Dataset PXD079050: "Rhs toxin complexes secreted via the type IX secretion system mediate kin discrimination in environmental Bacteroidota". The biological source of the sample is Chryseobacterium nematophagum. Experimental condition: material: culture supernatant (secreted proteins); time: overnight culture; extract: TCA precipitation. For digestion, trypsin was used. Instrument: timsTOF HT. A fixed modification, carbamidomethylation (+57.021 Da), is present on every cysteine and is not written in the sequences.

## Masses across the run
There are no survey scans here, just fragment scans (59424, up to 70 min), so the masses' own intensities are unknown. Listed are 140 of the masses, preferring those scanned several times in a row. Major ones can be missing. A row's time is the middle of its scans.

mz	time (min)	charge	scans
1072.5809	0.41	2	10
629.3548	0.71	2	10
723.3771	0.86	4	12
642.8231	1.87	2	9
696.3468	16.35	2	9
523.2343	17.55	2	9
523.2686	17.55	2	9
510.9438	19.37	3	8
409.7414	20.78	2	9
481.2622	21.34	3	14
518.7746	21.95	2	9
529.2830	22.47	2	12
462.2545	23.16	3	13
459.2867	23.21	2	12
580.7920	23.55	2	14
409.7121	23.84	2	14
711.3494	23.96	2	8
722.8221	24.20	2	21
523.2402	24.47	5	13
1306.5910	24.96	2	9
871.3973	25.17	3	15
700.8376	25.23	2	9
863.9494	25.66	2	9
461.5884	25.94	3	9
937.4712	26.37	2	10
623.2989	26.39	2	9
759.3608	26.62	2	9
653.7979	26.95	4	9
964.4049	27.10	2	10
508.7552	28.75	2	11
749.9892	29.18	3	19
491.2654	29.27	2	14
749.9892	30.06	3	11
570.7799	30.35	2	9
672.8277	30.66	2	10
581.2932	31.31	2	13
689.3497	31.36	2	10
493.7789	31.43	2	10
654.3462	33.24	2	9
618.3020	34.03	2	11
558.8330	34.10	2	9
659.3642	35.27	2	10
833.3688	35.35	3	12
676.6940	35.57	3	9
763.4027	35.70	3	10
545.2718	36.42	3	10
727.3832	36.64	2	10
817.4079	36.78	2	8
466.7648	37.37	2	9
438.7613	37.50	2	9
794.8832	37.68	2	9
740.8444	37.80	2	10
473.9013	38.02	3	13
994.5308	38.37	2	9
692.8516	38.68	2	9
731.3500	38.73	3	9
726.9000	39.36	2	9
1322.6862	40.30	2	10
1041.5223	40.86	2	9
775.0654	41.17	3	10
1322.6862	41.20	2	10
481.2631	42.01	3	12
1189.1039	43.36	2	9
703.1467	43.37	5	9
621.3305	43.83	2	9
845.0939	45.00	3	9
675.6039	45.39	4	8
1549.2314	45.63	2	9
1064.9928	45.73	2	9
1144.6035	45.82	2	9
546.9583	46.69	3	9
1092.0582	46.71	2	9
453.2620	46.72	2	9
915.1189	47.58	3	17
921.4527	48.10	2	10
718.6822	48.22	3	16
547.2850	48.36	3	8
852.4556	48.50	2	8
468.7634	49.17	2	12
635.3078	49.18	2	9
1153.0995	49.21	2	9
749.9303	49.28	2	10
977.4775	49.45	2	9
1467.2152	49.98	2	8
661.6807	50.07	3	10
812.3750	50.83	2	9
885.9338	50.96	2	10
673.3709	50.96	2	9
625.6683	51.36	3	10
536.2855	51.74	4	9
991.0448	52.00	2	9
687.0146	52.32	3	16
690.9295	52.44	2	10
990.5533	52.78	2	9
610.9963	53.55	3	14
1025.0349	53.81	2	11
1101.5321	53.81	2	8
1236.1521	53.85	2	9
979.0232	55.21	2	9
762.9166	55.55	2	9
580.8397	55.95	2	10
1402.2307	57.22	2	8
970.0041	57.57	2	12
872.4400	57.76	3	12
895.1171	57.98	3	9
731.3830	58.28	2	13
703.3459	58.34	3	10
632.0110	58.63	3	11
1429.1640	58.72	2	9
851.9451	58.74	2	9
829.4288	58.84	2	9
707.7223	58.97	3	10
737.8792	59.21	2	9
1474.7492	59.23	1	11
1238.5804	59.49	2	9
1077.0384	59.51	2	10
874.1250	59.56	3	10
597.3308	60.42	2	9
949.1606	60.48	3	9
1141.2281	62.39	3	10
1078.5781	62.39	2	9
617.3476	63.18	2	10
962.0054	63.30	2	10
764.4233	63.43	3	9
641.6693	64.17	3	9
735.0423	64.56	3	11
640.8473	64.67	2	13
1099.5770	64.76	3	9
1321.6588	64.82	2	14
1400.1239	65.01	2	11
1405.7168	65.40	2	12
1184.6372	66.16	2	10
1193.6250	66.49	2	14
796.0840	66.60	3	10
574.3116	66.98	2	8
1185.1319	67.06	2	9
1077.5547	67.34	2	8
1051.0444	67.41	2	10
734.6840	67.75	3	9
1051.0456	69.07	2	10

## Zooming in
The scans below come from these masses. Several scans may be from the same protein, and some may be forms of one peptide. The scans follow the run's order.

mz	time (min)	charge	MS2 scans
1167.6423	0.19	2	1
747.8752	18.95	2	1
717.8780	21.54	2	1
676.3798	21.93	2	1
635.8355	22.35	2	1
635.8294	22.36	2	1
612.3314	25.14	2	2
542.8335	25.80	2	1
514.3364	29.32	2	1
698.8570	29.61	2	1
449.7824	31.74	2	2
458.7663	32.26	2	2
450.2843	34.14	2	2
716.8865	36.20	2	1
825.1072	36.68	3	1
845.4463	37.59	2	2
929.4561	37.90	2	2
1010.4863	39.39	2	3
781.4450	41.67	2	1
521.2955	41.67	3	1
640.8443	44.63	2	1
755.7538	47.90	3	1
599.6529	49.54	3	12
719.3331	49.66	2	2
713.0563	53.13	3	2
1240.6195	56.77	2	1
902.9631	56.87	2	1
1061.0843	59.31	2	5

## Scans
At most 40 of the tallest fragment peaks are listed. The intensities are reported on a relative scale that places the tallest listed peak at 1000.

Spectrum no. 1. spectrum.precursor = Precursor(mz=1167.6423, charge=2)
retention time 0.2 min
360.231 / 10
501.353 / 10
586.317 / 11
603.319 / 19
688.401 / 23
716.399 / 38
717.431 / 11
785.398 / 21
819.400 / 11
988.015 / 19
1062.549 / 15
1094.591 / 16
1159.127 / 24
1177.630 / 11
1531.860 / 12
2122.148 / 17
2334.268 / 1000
Peak annotations:
y14	1531.860
y19	2122.148
b3	360.231
b5	603.319
b6	716.399
b10	1177.630
b20++	1094.591
p-NH3++	1159.127
Match: VLFENISFNINEGDKIAIVAK - high
Protein: ABC transporter ATP-binding protein (D1632_16705, A0A3M7L7G2)

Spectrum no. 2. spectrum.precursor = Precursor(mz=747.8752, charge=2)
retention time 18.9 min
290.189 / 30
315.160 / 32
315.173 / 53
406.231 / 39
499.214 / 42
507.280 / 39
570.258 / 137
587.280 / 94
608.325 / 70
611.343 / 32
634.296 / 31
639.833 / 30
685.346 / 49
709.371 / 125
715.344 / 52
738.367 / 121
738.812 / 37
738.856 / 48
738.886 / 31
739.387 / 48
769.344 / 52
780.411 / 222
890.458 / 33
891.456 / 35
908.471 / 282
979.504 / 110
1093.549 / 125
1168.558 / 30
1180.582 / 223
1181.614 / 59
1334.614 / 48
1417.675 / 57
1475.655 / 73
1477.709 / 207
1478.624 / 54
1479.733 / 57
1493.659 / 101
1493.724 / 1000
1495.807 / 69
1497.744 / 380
Peak annotations:
y4	406.231
y5	507.280
y6	608.325
y7	709.371
y8	780.411
y9	908.471
y10	979.504
y11	1093.549
y12	1180.582
b6	587.280
b7	715.344
y9-H2O	890.458
b5-NH3	499.214
b6-NH3	570.258
b8-NH3	769.344
y9-H2O M+1	891.456
Match: SNISNAQATTTATSK - very high
Protein: HlyD family secretion protein (D1632_07960, A0A3M7LDJ5)

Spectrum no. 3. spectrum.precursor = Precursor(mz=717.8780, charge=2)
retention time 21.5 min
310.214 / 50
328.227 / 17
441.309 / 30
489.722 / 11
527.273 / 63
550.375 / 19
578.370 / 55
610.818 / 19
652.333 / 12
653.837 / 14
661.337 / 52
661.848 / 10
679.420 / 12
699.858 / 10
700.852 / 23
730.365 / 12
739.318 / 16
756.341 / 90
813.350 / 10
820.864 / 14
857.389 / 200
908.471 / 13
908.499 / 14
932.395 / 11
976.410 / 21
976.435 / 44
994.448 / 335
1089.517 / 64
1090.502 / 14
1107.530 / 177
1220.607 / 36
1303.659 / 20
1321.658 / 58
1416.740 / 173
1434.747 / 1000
Peak annotations:
y4	527.273
y6	756.341
y7	857.389
y8	994.448
y9	1107.530
y10	1220.607
y10++	610.818
y11	1321.658
y11++	661.337
b3	328.227
b4	441.309
b5	578.370
b6	679.420
b8	908.471
y6-NH3	739.318
y8-H2O	976.435
y9-H2O	1089.517
y9-NH3	1090.502
y11-H2O	1303.659
y11-H2O++	652.333
b3-H2O	310.214
a5	550.375
p	1434.747
Match: LTILHTNDQHSR - very high
Protein: Bifunctional metallophosphatase/5'-nucleotidase (D1632_15840, A0A3M7LBY3)

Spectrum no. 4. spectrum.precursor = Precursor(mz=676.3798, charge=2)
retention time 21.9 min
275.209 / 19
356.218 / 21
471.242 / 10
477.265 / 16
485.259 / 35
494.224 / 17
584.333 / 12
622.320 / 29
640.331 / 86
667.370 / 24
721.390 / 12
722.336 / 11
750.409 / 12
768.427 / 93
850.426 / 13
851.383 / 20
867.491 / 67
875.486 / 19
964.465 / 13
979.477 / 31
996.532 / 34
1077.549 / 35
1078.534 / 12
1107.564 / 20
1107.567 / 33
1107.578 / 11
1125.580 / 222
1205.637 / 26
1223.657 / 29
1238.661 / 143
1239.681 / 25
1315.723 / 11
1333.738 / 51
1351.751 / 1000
Peak annotations:
y2	275.209
y4	477.265
y5	640.331
y6	768.427
y7	867.491
y8	996.532
y9	1125.580
y10	1238.661
b3	356.218
b4	485.259
b5	584.333
b7	875.486
b9	1077.549
b10	1205.637
y5-H2O	622.320
y6-H2O	750.409
y9-H2O	1107.567
p-H2O++	667.370
p	1351.751
internal-LEEV	471.242
internal-KYSD	494.224
Match: ILEEVKYSDKK - very high
Protein: Thioredoxin (D1632_11030, A0A3M7LDF9)

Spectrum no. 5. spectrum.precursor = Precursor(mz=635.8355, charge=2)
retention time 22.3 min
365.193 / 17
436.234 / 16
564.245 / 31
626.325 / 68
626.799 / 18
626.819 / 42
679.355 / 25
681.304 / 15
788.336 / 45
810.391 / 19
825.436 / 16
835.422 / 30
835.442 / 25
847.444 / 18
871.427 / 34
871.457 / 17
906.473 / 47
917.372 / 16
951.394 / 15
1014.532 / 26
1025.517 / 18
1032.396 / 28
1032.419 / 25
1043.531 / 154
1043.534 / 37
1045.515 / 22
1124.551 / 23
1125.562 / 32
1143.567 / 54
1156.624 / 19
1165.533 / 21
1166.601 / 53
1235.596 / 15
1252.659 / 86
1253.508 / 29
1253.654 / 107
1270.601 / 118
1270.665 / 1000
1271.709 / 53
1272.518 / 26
Peak annotations:
y8	835.442
y9	906.473
y10	1043.531
y11	1156.624
b3	365.193
b4	436.234
b7	679.355
b11	1124.551
y10-H2O	1025.517
p-H2O++	626.819
p	1270.665
b11 M+1	1125.562
Match: NIHASGVCVVSK - very high
Protein: Gfo/Idh/MocA family oxidoreductase (D1632_12920, A0A3M7L8P5)

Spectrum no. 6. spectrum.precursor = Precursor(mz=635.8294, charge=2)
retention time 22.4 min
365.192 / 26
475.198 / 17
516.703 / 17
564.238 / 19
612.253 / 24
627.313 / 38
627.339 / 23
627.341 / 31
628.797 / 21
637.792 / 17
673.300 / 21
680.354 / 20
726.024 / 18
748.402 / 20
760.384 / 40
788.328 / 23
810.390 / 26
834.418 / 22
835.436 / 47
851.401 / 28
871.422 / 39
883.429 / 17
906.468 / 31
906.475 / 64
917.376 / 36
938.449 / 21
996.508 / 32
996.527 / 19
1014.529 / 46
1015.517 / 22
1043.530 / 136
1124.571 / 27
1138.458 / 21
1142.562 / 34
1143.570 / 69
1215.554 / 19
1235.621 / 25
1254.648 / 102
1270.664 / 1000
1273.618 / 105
Same precursor as scan 5 and at about the same time. Recurring here: scan 5's b3, b11, y8, y9 and y10.
Peak annotations:
y7	748.402
y8	835.436
y9	906.475
y10	1043.530
b3	365.192
b9	938.449
b11	1124.571
p-NH3++	627.313
p	1270.664
Match: NIHASGVCVVSK - very high
Protein: Gfo/Idh/MocA family oxidoreductase (D1632_12920, A0A3M7L8P5)

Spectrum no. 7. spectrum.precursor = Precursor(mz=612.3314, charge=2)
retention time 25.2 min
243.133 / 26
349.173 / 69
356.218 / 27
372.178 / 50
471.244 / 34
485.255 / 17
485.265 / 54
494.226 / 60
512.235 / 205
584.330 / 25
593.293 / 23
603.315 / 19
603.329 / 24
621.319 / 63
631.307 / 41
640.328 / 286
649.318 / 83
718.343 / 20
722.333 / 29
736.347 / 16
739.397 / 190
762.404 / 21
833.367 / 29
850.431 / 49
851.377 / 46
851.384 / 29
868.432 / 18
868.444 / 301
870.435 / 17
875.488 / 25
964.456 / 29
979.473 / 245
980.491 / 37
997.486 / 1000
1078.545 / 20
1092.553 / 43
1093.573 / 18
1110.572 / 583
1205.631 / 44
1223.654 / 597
Relative to scan 4, this peptide measures about 128.10 Da lighter. Shared peaks include scan 4's b3, b4, b5 and b7. Shifted by that mass: scan 4's y4 to 349.173 (y3 here), y5 to 512.235 (y4 here), y6 to 640.328 (y5 here), y7 to 739.397 (y6 here), y8 to 868.444 (y7 here).
Peak annotations:
y3	349.173
y4	512.235
y5	640.328
y6	739.397
y7	868.444
y8	997.486
y9	1110.572
b3	356.218
b4	485.265
b5	584.330
b7	875.488
y4-H2O	494.226
y7-H2O	850.431
y8-H2O	979.473
y9-H2O	1092.553
p-H2O++	603.329
p	1223.654
internal-LE	243.133
internal-LEE	372.178
internal-LEEV	471.244
Match: ILEEVKYSDK - very high
Protein: Thioredoxin (D1632_11030, A0A3M7LDF9)

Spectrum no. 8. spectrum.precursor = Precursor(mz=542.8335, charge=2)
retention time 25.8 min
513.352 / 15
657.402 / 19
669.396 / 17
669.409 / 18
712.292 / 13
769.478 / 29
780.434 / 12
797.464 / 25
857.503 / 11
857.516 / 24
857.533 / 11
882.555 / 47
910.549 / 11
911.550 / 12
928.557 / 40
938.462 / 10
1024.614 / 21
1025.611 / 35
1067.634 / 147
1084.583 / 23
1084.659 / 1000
Peak annotations:
y5	657.402
y7	857.516
y8	928.557
b6	669.409
b7	797.464
b8	910.549
b7-NH3	780.434
a8	882.555
p	1084.659
b8 M+1	911.550
Match: RASLIQQIR - high
Protein: Bifunctional metallophosphatase/5'-nucleotidase (D1632_15840, A0A3M7LBY3)

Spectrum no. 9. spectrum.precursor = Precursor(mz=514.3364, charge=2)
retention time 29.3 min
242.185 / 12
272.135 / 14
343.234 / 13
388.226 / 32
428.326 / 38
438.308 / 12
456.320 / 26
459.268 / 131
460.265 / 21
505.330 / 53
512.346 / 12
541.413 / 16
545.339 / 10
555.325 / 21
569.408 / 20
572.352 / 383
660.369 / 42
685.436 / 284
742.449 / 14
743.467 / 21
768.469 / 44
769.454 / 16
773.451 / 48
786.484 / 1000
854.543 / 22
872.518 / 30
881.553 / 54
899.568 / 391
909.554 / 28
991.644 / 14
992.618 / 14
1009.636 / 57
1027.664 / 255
Peak annotations:
y4	459.268
y5	572.352
y6	685.436
y7	786.484
y8	899.568
b2	242.185
b3	343.234
b4	456.320
b5	569.408
y2-NH3	272.135
y5-NH3	555.325
y7-H2O	768.469
y7-NH3	769.454
y8-H2O	881.553
b4-H2O	438.308
a4	428.326
p-H2O++	505.330
p	1027.664
Match: KLTIIAVNR - very high
Protein: Thioredoxin (D1632_11030, A0A3M7LDF9)

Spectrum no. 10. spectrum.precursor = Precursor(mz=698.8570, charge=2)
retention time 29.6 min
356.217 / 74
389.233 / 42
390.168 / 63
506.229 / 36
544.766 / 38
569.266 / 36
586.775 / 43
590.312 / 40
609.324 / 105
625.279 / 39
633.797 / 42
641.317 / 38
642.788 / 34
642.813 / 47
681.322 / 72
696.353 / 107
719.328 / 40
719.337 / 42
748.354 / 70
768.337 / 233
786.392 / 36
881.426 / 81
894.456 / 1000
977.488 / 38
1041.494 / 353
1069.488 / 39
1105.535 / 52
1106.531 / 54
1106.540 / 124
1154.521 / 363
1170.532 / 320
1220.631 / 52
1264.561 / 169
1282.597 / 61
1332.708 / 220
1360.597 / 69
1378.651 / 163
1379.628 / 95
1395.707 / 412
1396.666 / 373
Peak annotations:
y3	389.233
y5	609.324
y6	696.353
y8	894.456
y9	1041.494
y10	1170.532
b3	356.217
y9-CH4SO	977.488
y10-CH4SO	1106.531
y11-NH3++	633.797
internal-IEM(ox)	390.168
Match: IIEM(ox)PTSGYIEK - very high
Protein: Thioredoxin (D1632_11030, A0A3M7LDF9)

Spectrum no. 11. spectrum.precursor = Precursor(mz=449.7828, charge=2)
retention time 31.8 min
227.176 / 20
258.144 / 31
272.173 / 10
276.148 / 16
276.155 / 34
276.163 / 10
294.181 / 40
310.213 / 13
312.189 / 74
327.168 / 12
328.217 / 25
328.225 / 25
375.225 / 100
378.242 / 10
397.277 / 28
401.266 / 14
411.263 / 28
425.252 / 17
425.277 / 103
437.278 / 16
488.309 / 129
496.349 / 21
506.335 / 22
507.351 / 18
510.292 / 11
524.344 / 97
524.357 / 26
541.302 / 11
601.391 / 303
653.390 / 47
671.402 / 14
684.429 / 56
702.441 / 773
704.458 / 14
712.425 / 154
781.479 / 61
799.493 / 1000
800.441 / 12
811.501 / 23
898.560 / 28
Peak annotations:
y2	276.155
y3	375.225
y4	488.309
y5	601.391
y6	702.441
y7	799.493
b4	411.263
b5	524.344
y2-H2O	258.144
y6-H2O	684.429
y7-H2O	781.479
b5-H2O	506.335
a5	496.349
p	898.560
internal-II	227.176
internal-PTI-H2O	294.181
internal-TII-H2O	310.213
internal-PTI	312.189
internal-TII	328.225
internal-PTII	425.277
internal-PTIIVE	653.390
Match: VPTIIVEK - very high
Protein: Thioredoxin (D1632_11030, A0A3M7LDF9)

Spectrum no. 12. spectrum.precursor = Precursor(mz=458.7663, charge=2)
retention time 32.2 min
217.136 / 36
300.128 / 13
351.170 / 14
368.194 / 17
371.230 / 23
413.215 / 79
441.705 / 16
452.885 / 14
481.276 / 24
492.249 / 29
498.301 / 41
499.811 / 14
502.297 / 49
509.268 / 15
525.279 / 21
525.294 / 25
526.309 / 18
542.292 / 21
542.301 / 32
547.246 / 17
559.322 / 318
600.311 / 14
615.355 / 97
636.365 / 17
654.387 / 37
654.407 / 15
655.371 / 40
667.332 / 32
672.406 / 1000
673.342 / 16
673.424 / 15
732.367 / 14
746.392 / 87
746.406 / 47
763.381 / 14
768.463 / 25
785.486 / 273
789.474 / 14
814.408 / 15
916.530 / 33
Peak annotations:
y4	502.297
y5	559.322
y6	672.406
y7	785.486
y3-NH3	371.230
y5-NH3	542.292
y6-NH3	655.371
y7-NH3	768.463
a2	217.136
p	916.530
internal-GNQ	300.128
internal-LGNQ	413.215
Match: MLLGNQLK - very high
Protein: Thioredoxin (D1632_11030, A0A3M7LDF9)

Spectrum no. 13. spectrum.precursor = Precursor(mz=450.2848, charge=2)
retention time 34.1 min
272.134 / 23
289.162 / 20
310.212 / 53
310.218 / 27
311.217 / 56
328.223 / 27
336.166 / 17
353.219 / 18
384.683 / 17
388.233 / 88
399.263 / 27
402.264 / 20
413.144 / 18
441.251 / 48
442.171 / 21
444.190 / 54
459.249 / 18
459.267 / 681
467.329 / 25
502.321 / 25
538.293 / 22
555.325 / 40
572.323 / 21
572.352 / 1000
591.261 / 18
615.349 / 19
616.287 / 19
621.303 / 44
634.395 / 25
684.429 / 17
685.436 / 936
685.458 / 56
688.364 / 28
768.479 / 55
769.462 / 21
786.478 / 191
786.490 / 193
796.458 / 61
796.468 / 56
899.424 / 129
Against scan 9, the neutral mass is about 128.10 Da lighter. Recurring here: that scan's y4, y5, y6 and y7. Shifted by that mass: that scan's b4 to 328.223 (b3 here).
Peak annotations:
y2	289.162
y3	388.233
y4	459.267
y5	572.352
y6	685.436
y7	786.478
b3	328.223
y2-NH3	272.134
y5-NH3	555.325
y7-H2O	768.479
y7-NH3	769.462
b3-H2O	310.212
internal-TIIA	399.263
Match: LTIIAVNR - very high
Protein: Thioredoxin (D1632_11030, A0A3M7LDF9)

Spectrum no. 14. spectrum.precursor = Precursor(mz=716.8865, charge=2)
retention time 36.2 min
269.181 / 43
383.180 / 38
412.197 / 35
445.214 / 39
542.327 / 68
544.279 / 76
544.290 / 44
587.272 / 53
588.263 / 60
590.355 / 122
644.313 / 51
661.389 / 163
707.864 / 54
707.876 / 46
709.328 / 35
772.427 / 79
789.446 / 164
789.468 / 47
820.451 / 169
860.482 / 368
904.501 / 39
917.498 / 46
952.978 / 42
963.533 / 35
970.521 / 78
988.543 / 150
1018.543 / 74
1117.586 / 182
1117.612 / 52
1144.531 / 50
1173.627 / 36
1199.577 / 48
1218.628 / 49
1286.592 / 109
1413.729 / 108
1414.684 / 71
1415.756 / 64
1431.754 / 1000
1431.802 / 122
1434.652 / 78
Peak annotations:
y6	590.355
y7	661.389
y8	789.446
y9	860.482
y10	988.543
y11	1117.586
b4	445.214
b6	644.313
y8-NH3	772.427
y10-H2O	970.521
p-H2O++	707.876
Match: MALEQAQAALSTAK - high
Protein: HlyD family secretion protein (D1632_07960, A0A3M7LDJ5)

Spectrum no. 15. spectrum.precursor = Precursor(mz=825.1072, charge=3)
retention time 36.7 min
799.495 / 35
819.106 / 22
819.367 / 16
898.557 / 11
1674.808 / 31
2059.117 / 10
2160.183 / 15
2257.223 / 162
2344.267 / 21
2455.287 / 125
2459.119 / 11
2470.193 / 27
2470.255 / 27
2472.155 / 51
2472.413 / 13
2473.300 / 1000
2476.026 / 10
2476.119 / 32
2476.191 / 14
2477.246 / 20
Peak annotations:
y7	799.495
y8	898.557
y18	2059.117
y19	2160.183
y20	2257.223
y21	2344.267
b15	1674.808
p-H2O+++	819.106
p	2473.300
Match: ESPTGDEGRYNIQKVPTIIVEK - high
Protein: Thioredoxin (D1632_11030, A0A3M7LDF9)

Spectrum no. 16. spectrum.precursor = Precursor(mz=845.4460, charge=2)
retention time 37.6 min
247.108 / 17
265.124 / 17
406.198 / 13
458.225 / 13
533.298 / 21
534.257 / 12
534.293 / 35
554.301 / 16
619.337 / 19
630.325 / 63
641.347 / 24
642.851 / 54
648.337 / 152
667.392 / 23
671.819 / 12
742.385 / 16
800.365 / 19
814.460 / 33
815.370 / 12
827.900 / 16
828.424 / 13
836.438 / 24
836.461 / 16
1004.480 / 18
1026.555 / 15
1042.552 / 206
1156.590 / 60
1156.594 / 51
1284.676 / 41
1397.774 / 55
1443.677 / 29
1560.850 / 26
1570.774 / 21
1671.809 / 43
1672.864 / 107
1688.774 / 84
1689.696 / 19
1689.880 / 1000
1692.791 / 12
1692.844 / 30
Peak annotations:
y4	554.301
y5	667.392
y6	814.460
y8	1042.552
y9	1156.594
y10++	642.851
y11	1397.774
y12	1560.850
b3	406.198
b4	534.293
b5	648.337
b5-H2O	630.325
p-H2O++	836.438
p	1689.880
Match: EYIKNPMFIEIHR - very high
Protein: Gfo/Idh/MocA family oxidoreductase (D1632_12920, A0A3M7L8P5)

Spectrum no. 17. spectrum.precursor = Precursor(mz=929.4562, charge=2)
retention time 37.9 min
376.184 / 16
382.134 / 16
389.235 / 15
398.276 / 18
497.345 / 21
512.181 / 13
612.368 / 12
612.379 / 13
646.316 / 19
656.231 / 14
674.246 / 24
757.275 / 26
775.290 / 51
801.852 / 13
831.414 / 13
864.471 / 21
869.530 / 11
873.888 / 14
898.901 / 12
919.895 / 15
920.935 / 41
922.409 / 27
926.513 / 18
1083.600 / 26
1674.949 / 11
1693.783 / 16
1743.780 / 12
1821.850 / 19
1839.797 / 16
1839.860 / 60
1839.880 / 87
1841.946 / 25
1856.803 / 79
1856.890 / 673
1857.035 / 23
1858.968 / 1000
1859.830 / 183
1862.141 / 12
Peak annotations:
y3	389.235
y10	1083.600
b3	382.134
b5	674.246
b6	775.290
b5-H2O	656.231
b6-H2O	757.275
b15-H2O	1693.783
p-NH3++	920.935
Match: EHDEYTPDAQAIVELK - high
Protein: Thioredoxin (D1632_11030, A0A3M7LDF9)

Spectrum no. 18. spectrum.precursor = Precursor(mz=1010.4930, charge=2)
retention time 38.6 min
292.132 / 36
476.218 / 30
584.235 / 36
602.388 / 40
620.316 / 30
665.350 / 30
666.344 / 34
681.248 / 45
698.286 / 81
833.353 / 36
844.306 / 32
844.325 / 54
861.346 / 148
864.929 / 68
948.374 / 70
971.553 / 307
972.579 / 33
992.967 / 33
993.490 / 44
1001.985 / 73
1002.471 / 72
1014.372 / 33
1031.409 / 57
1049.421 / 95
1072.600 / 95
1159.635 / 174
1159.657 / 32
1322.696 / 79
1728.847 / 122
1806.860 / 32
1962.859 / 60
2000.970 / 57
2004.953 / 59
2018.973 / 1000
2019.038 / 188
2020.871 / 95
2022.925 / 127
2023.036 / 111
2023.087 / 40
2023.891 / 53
Peak annotations:
y5	602.388
y9	971.553
y10	1072.600
y11	1159.635
y12	1322.696
y15	1728.847
y15++	864.929
b2	292.132
b4	584.235
b5	698.286
b6	861.346
b7	948.374
b8	1049.421
b5-NH3	681.248
b8-H2O	1031.409
a6	833.353
Match: YQYENYSTPNSATQLLK - high
Protein: Beta-lactamase (bla-A, A0A3M7L7C7)

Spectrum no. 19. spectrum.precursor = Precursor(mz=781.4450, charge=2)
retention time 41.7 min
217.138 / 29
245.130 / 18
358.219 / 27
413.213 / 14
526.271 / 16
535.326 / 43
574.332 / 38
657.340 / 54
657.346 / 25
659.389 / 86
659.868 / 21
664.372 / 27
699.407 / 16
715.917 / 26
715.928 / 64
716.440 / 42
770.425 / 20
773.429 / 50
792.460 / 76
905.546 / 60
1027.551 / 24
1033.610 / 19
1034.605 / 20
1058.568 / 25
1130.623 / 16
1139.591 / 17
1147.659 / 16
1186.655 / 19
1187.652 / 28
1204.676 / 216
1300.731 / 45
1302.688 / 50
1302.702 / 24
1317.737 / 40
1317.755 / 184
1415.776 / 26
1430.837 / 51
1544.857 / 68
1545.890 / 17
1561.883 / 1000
Relative to scan 12, the neutral mass is about 645.36 Da heavier. Shifted by that mass: that scan's y4 to 1147.659 (y9 here), y5 to 1204.676 (y10 here), y6 to 1317.755 (y11 here), y7 to 1430.837 (y12 here).
Peak annotations:
y4	535.326
y5	664.372
y6	792.460
y7	905.546
y8	1033.610
y9	1147.659
y9++	574.332
y10	1204.676
y11	1317.755
y11++	659.389
y12	1430.837
y12++	715.917
b2	245.130
b3	358.219
b6	657.340
b7	770.425
b9	1027.551
b11	1302.688
b12	1415.776
y9-NH3	1130.623
y10-H2O	1186.655
y10-NH3	1187.652
y11-NH3	1300.731
a2	217.138
p	1561.883
internal-LGNQ	413.213
y8 M+1	1034.605
Match: MLLGNQLKEQFLK - very high
Protein: Thioredoxin (D1632_11030, A0A3M7LDF9)

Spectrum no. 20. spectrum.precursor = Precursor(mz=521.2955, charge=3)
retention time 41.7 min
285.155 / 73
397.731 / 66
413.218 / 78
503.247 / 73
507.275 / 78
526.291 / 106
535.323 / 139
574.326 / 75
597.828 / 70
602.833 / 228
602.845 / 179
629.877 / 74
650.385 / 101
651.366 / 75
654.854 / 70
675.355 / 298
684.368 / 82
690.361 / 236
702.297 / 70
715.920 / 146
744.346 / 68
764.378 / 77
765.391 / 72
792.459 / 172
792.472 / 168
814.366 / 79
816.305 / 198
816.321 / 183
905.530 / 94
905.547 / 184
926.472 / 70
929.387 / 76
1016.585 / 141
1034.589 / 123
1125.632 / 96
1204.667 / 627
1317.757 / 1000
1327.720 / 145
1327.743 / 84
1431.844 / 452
Same neutral mass as scan 19, at another charge and at about the same time. The peaks in common include that scan's y4, y6, y7, y9++, y10, y11 and y12++.
Peak annotations:
y4	535.323
y6	792.459
y7	905.547
y9++	574.326
y10	1204.667
y10++	602.833
y11	1317.757
y12++	715.920
y8-NH3	1016.585
internal-LGN	285.155
Match: MLLGNQLKEQFLK - very high
Protein: Thioredoxin (D1632_11030, A0A3M7LDF9)

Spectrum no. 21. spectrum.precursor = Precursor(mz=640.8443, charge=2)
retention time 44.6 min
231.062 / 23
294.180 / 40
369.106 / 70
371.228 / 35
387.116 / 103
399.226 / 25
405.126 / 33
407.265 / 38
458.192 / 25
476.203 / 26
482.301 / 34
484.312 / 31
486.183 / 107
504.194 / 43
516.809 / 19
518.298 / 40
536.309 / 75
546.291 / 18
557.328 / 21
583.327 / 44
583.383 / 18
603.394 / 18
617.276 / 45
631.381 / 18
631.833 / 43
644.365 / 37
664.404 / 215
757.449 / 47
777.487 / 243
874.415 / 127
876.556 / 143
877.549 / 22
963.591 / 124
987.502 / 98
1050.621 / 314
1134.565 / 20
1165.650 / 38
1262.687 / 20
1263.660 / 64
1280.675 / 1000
Peak annotations:
y2	294.180
y3	407.265
y4	536.309
y5	664.404
y6	777.487
y7	876.556
y8	963.591
y8++	482.301
y9	1050.621
y10	1165.650
y10++	583.327
b2	231.062
b4	405.126
b5	504.194
b6	617.276
b8	874.415
b9	987.502
b10	1134.565
y4-H2O	518.298
y9-H2O++	516.809
b4-H2O	387.116
b5-H2O	486.183
a5	476.203
p-H2O++	631.833
p	1280.675
internal-IKE	371.228
internal-IKEI	484.312
Match: DDSSVIKEIFK - very high
Protein: Thioredoxin (D1632_11030, A0A3M7LDF9)

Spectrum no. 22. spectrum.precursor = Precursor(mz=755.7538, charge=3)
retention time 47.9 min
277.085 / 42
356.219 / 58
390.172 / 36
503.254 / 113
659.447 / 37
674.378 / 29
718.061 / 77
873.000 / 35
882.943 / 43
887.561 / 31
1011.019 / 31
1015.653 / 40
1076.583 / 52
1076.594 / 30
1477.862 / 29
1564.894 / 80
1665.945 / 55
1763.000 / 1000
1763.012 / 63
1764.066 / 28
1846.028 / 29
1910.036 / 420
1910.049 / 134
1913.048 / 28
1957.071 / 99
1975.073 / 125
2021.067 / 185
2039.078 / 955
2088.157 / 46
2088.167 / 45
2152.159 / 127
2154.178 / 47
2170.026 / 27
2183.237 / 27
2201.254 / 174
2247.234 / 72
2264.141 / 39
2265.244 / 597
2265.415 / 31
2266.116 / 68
Against scan 10, this peptide measures about 868.54 Da heavier. Shared peaks include that scan's b3. Shifted by that mass: scan 10's y5 to 1477.862 (y13 here), y6 to 1564.894 (y14 here), y8 to 1763.000 (y16 here), y9 to 1910.036 (y17 here), y10 to 2039.078 (y18 here).
Peak annotations:
y6	659.447
y8	887.561
y9	1015.653
y13	1477.862
y14	1564.894
y15	1665.945
y16	1763.000
y17	1910.036
y18	2039.078
y19	2152.159
y19++	1076.583
y19+++	718.061
b3	356.219
b4	503.254
b16++	882.943
y16-H2O++	873.000
y17-CH4SO	1846.028
y18-CH4SO	1975.073
y18-H2O	2021.067
y19-CH4SO	2088.167
p	2265.244
internal-EM(ox)	277.085
internal-IEM(ox)	390.172
Match: IIEM(ox)PTSGYIEKDLSAILKK - very high
Protein: Thioredoxin (D1632_11030, A0A3M7LDF9)

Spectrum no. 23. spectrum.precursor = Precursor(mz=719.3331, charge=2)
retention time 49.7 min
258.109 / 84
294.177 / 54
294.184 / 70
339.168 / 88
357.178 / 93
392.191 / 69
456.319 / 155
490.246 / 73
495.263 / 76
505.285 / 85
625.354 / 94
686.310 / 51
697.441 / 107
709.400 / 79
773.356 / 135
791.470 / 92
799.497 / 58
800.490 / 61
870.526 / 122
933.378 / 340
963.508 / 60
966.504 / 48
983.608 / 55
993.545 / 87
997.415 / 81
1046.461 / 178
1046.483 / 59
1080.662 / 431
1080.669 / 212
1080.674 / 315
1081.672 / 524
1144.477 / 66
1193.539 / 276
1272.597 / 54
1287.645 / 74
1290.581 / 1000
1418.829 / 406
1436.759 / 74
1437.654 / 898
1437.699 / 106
Peak annotations:
y2	294.184
y5	686.310
y6	773.356
y7	933.378
y8	1046.461
y9	1193.539
y10	1290.581
b3	392.191
b4	505.285
b9	1144.477
y10-H2O	1272.597
p	1437.654
Match: FPFLCSNYDFK - very high
Protein: Bifunctional metallophosphatase/5'-nucleotidase (D1632_15840, A0A3M7LBY3)

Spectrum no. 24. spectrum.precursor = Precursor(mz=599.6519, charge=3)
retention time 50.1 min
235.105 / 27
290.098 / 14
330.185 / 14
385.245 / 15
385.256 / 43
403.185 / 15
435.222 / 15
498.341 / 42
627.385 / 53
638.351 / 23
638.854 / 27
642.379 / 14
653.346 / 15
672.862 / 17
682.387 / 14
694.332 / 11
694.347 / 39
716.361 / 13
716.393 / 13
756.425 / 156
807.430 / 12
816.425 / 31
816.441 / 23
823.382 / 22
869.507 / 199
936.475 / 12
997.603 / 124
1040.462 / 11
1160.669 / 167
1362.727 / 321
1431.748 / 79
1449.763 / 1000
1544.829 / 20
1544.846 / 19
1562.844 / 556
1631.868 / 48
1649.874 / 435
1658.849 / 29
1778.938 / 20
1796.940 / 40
Peak annotations: none made
Match: not identified

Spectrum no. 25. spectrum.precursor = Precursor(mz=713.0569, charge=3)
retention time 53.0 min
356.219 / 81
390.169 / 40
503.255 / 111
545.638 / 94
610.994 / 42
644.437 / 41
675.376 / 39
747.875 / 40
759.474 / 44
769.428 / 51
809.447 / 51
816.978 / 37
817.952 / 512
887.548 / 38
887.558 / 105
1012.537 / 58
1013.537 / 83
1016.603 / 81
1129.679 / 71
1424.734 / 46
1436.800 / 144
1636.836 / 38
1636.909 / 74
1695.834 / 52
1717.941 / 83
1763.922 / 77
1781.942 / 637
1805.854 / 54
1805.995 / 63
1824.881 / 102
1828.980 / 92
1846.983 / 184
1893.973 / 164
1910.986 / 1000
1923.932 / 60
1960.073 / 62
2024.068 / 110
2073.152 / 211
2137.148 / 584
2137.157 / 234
Relative to scan 22, the neutral mass is about 128.09 Da lighter. Recurring here: that scan's b3 and b4. Shifted by that mass: that scan's y9 to 887.558 (y8 here), y14 to 1436.800 (y13 here), y17 to 1781.942 (y16 here), y18 to 1910.986 (y17 here), y19 to 2024.068 (y18 here).
Peak annotations:
y6	644.437
y8	887.558
y9	1016.603
y10	1129.679
y13	1436.800
y14++	769.428
y15++	817.952
y16	1781.942
y17	1910.986
y18	2024.068
y18++	1012.537
b3	356.219
b4	503.255
y15-NH3++	809.447
y16-CH4SO	1717.941
y16-H2O	1763.922
y17-CH4SO	1846.983
y17-NH3	1893.973
y18-CH4SO	1960.073
p	2137.148
internal-IEM(ox)	390.169
Match: IIEM(ox)PTSGYIEKDLSAILK - very high
Protein: Thioredoxin (D1632_11030, A0A3M7LDF9)

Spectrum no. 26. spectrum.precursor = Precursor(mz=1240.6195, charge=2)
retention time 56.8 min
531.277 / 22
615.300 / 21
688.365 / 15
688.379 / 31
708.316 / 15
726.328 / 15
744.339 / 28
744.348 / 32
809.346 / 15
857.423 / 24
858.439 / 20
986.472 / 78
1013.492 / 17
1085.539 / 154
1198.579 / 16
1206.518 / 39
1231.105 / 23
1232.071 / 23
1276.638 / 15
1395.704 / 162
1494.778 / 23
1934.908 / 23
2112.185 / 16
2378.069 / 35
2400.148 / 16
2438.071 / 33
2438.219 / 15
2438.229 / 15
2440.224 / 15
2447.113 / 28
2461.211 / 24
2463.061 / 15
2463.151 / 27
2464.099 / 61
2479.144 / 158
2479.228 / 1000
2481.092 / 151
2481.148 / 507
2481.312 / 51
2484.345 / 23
Peak annotations:
y6	688.379
y13	1494.778
b6	615.300
b7	744.339
b8	857.423
b9	986.472
b10	1085.539
b13	1395.704
b7-H2O	726.328
Match: ESDLLGELEVPVNAYYGVQTQR - high
Protein: Aspartate ammonia-lyase (aspA, A0A3M7L7V0)

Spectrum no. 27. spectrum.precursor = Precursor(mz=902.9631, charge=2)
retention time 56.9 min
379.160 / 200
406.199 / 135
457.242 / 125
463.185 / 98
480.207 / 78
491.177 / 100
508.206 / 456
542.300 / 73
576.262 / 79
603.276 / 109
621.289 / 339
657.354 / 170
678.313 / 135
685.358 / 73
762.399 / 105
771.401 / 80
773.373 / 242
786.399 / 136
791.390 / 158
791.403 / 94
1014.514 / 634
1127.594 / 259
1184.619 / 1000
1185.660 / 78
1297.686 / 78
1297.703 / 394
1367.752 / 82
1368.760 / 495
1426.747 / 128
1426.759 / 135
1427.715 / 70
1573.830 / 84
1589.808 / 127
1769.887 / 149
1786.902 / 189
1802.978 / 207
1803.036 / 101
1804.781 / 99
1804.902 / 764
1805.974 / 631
Peak annotations:
y3	457.242
y5	657.354
y6	786.399
y8	1014.514
y9	1127.594
y10	1184.619
y11	1297.703
y12	1426.747
y13	1589.808
b3	379.160
b4	508.206
b5	621.289
b6	678.313
b7	791.390
b4-NH3	491.177
b5-H2O	603.276
b7-H2O	773.373
a4	480.207
p	1804.902
internal-YEL	406.199
Match: TNYELGLLDESLYFK - very high
Protein: Aspartate ammonia-lyase (aspA, A0A3M7L7V0)

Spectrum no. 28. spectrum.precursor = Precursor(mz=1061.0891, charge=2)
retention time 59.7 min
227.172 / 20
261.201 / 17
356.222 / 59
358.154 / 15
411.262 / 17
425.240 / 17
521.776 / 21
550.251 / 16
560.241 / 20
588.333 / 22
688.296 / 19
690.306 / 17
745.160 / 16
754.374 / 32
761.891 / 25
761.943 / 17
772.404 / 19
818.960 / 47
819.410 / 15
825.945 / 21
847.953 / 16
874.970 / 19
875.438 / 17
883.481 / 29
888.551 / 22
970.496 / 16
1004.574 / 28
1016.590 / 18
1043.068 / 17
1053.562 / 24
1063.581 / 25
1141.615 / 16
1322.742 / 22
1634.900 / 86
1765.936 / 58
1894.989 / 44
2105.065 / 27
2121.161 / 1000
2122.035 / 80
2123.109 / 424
Against scan 25, this peptide measures about 15.99 Da lighter. Shared peaks include that scan's b3 and y9. Shifted by that mass: that scan's y16 to 1765.936, y17 to 1894.989.
Peak annotations:
y9	1016.590
y15	1634.900
y16	1765.936
y16++	883.481
y17	1894.989
b2	227.172
b3	356.222
b7	772.404
y16-NH3++	874.970
b7-H2O	754.374
p	2121.161
Match: IIEMPTSGYIEKDLSAILK - high
Protein: Thioredoxin (D1632_11030, A0A3M7LDF9)

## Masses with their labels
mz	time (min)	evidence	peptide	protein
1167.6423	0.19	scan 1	VLFENISFNINEGDKIAIVAK	ABC transporter ATP-binding protein (A0A3M7L7G2)
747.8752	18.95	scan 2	SNISNAQATTTATSK	HlyD family secretion protein (A0A3M7LDJ5)
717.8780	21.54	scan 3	LTILHTNDQHSR	Bifunctional metallophosphatase/5'-nucleotidase (A0A3M7LBY3)
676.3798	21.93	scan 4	ILEEVKYSDKK	Thioredoxin (A0A3M7LDF9)
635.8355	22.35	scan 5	NIHASGVCVVSK	Gfo/Idh/MocA family oxidoreductase (A0A3M7L8P5)
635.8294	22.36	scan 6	NIHASGVCVVSK	Gfo/Idh/MocA family oxidoreductase (A0A3M7L8P5)
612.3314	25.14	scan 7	ILEEVKYSDK	Thioredoxin (A0A3M7LDF9)
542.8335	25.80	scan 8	RASLIQQIR	Bifunctional metallophosphatase/5'-nucleotidase (A0A3M7LBY3)
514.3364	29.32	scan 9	KLTIIAVNR	Thioredoxin (A0A3M7LDF9)
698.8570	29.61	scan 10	IIEM(ox)PTSGYIEK	Thioredoxin (A0A3M7LDF9)
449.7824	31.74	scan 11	VPTIIVEK	Thioredoxin (A0A3M7LDF9)
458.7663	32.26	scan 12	MLLGNQLK	Thioredoxin (A0A3M7LDF9)
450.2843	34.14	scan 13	LTIIAVNR	Thioredoxin (A0A3M7LDF9)
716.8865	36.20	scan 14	MALEQAQAALSTAK	HlyD family secretion protein (A0A3M7LDJ5)
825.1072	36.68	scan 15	ESPTGDEGRYNIQKVPTIIVEK	Thioredoxin (A0A3M7LDF9)
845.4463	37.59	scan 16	EYIKNPMFIEIHR	Gfo/Idh/MocA family oxidoreductase (A0A3M7L8P5)
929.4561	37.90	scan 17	EHDEYTPDAQAIVELK	Thioredoxin (A0A3M7LDF9)
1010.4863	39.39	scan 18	YQYENYSTPNSATQLLK	bla-A
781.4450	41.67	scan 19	MLLGNQLKEQFLK	Thioredoxin (A0A3M7LDF9)
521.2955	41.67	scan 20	MLLGNQLKEQFLK	Thioredoxin (A0A3M7LDF9)
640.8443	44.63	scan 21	DDSSVIKEIFK	Thioredoxin (A0A3M7LDF9)
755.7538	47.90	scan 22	IIEM(ox)PTSGYIEKDLSAILKK	Thioredoxin (A0A3M7LDF9)
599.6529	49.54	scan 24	no label	-
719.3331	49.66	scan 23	FPFLCSNYDFK	Bifunctional metallophosphatase/5'-nucleotidase (A0A3M7LBY3)
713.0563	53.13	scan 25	IIEM(ox)PTSGYIEKDLSAILK	Thioredoxin (A0A3M7LDF9)
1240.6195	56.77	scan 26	ESDLLGELEVPVNAYYGVQTQR	aspA
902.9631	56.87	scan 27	TNYELGLLDESLYFK	aspA
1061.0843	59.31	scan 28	IIEMPTSGYIEKDLSAILK	Thioredoxin (A0A3M7LDF9)

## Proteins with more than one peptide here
- Scans 2 and 14: 2 peptides of HlyD family secretion protein (D1632_07960, A0A3M7LDJ5). These scans cover residues 94-122 of its 367 residues.
- Scans 3, 8 and 23: 3 peptides of Bifunctional metallophosphatase/5'-nucleotidase (D1632_15840, A0A3M7LBY3). These scans cover residues 40-51, 71-79 and 143-153 of its 316 residues.
- Scans 4, 7, 9, 10, 11, 12, 13, 15, 17, 19, 20, 21, 22, 25 and 28: 13 peptides of Thioredoxin (D1632_11030, A0A3M7LDF9). These scans cover residues 40-52, 62-77, 107-125, 128-149 and 157-187 of its 187 residues.
- Scans 5, 6 and 16: 2 peptides of Gfo/Idh/MocA family oxidoreductase (D1632_12920, A0A3M7L8P5). These scans cover residues 131-143 and 178-189 of its 320 residues.
- Scans 26 and 27: 2 peptides of Aspartate ammonia-lyase (aspA, A0A3M7L7V0). These scans cover residues 7-28 and 60-74 of its 466 residues.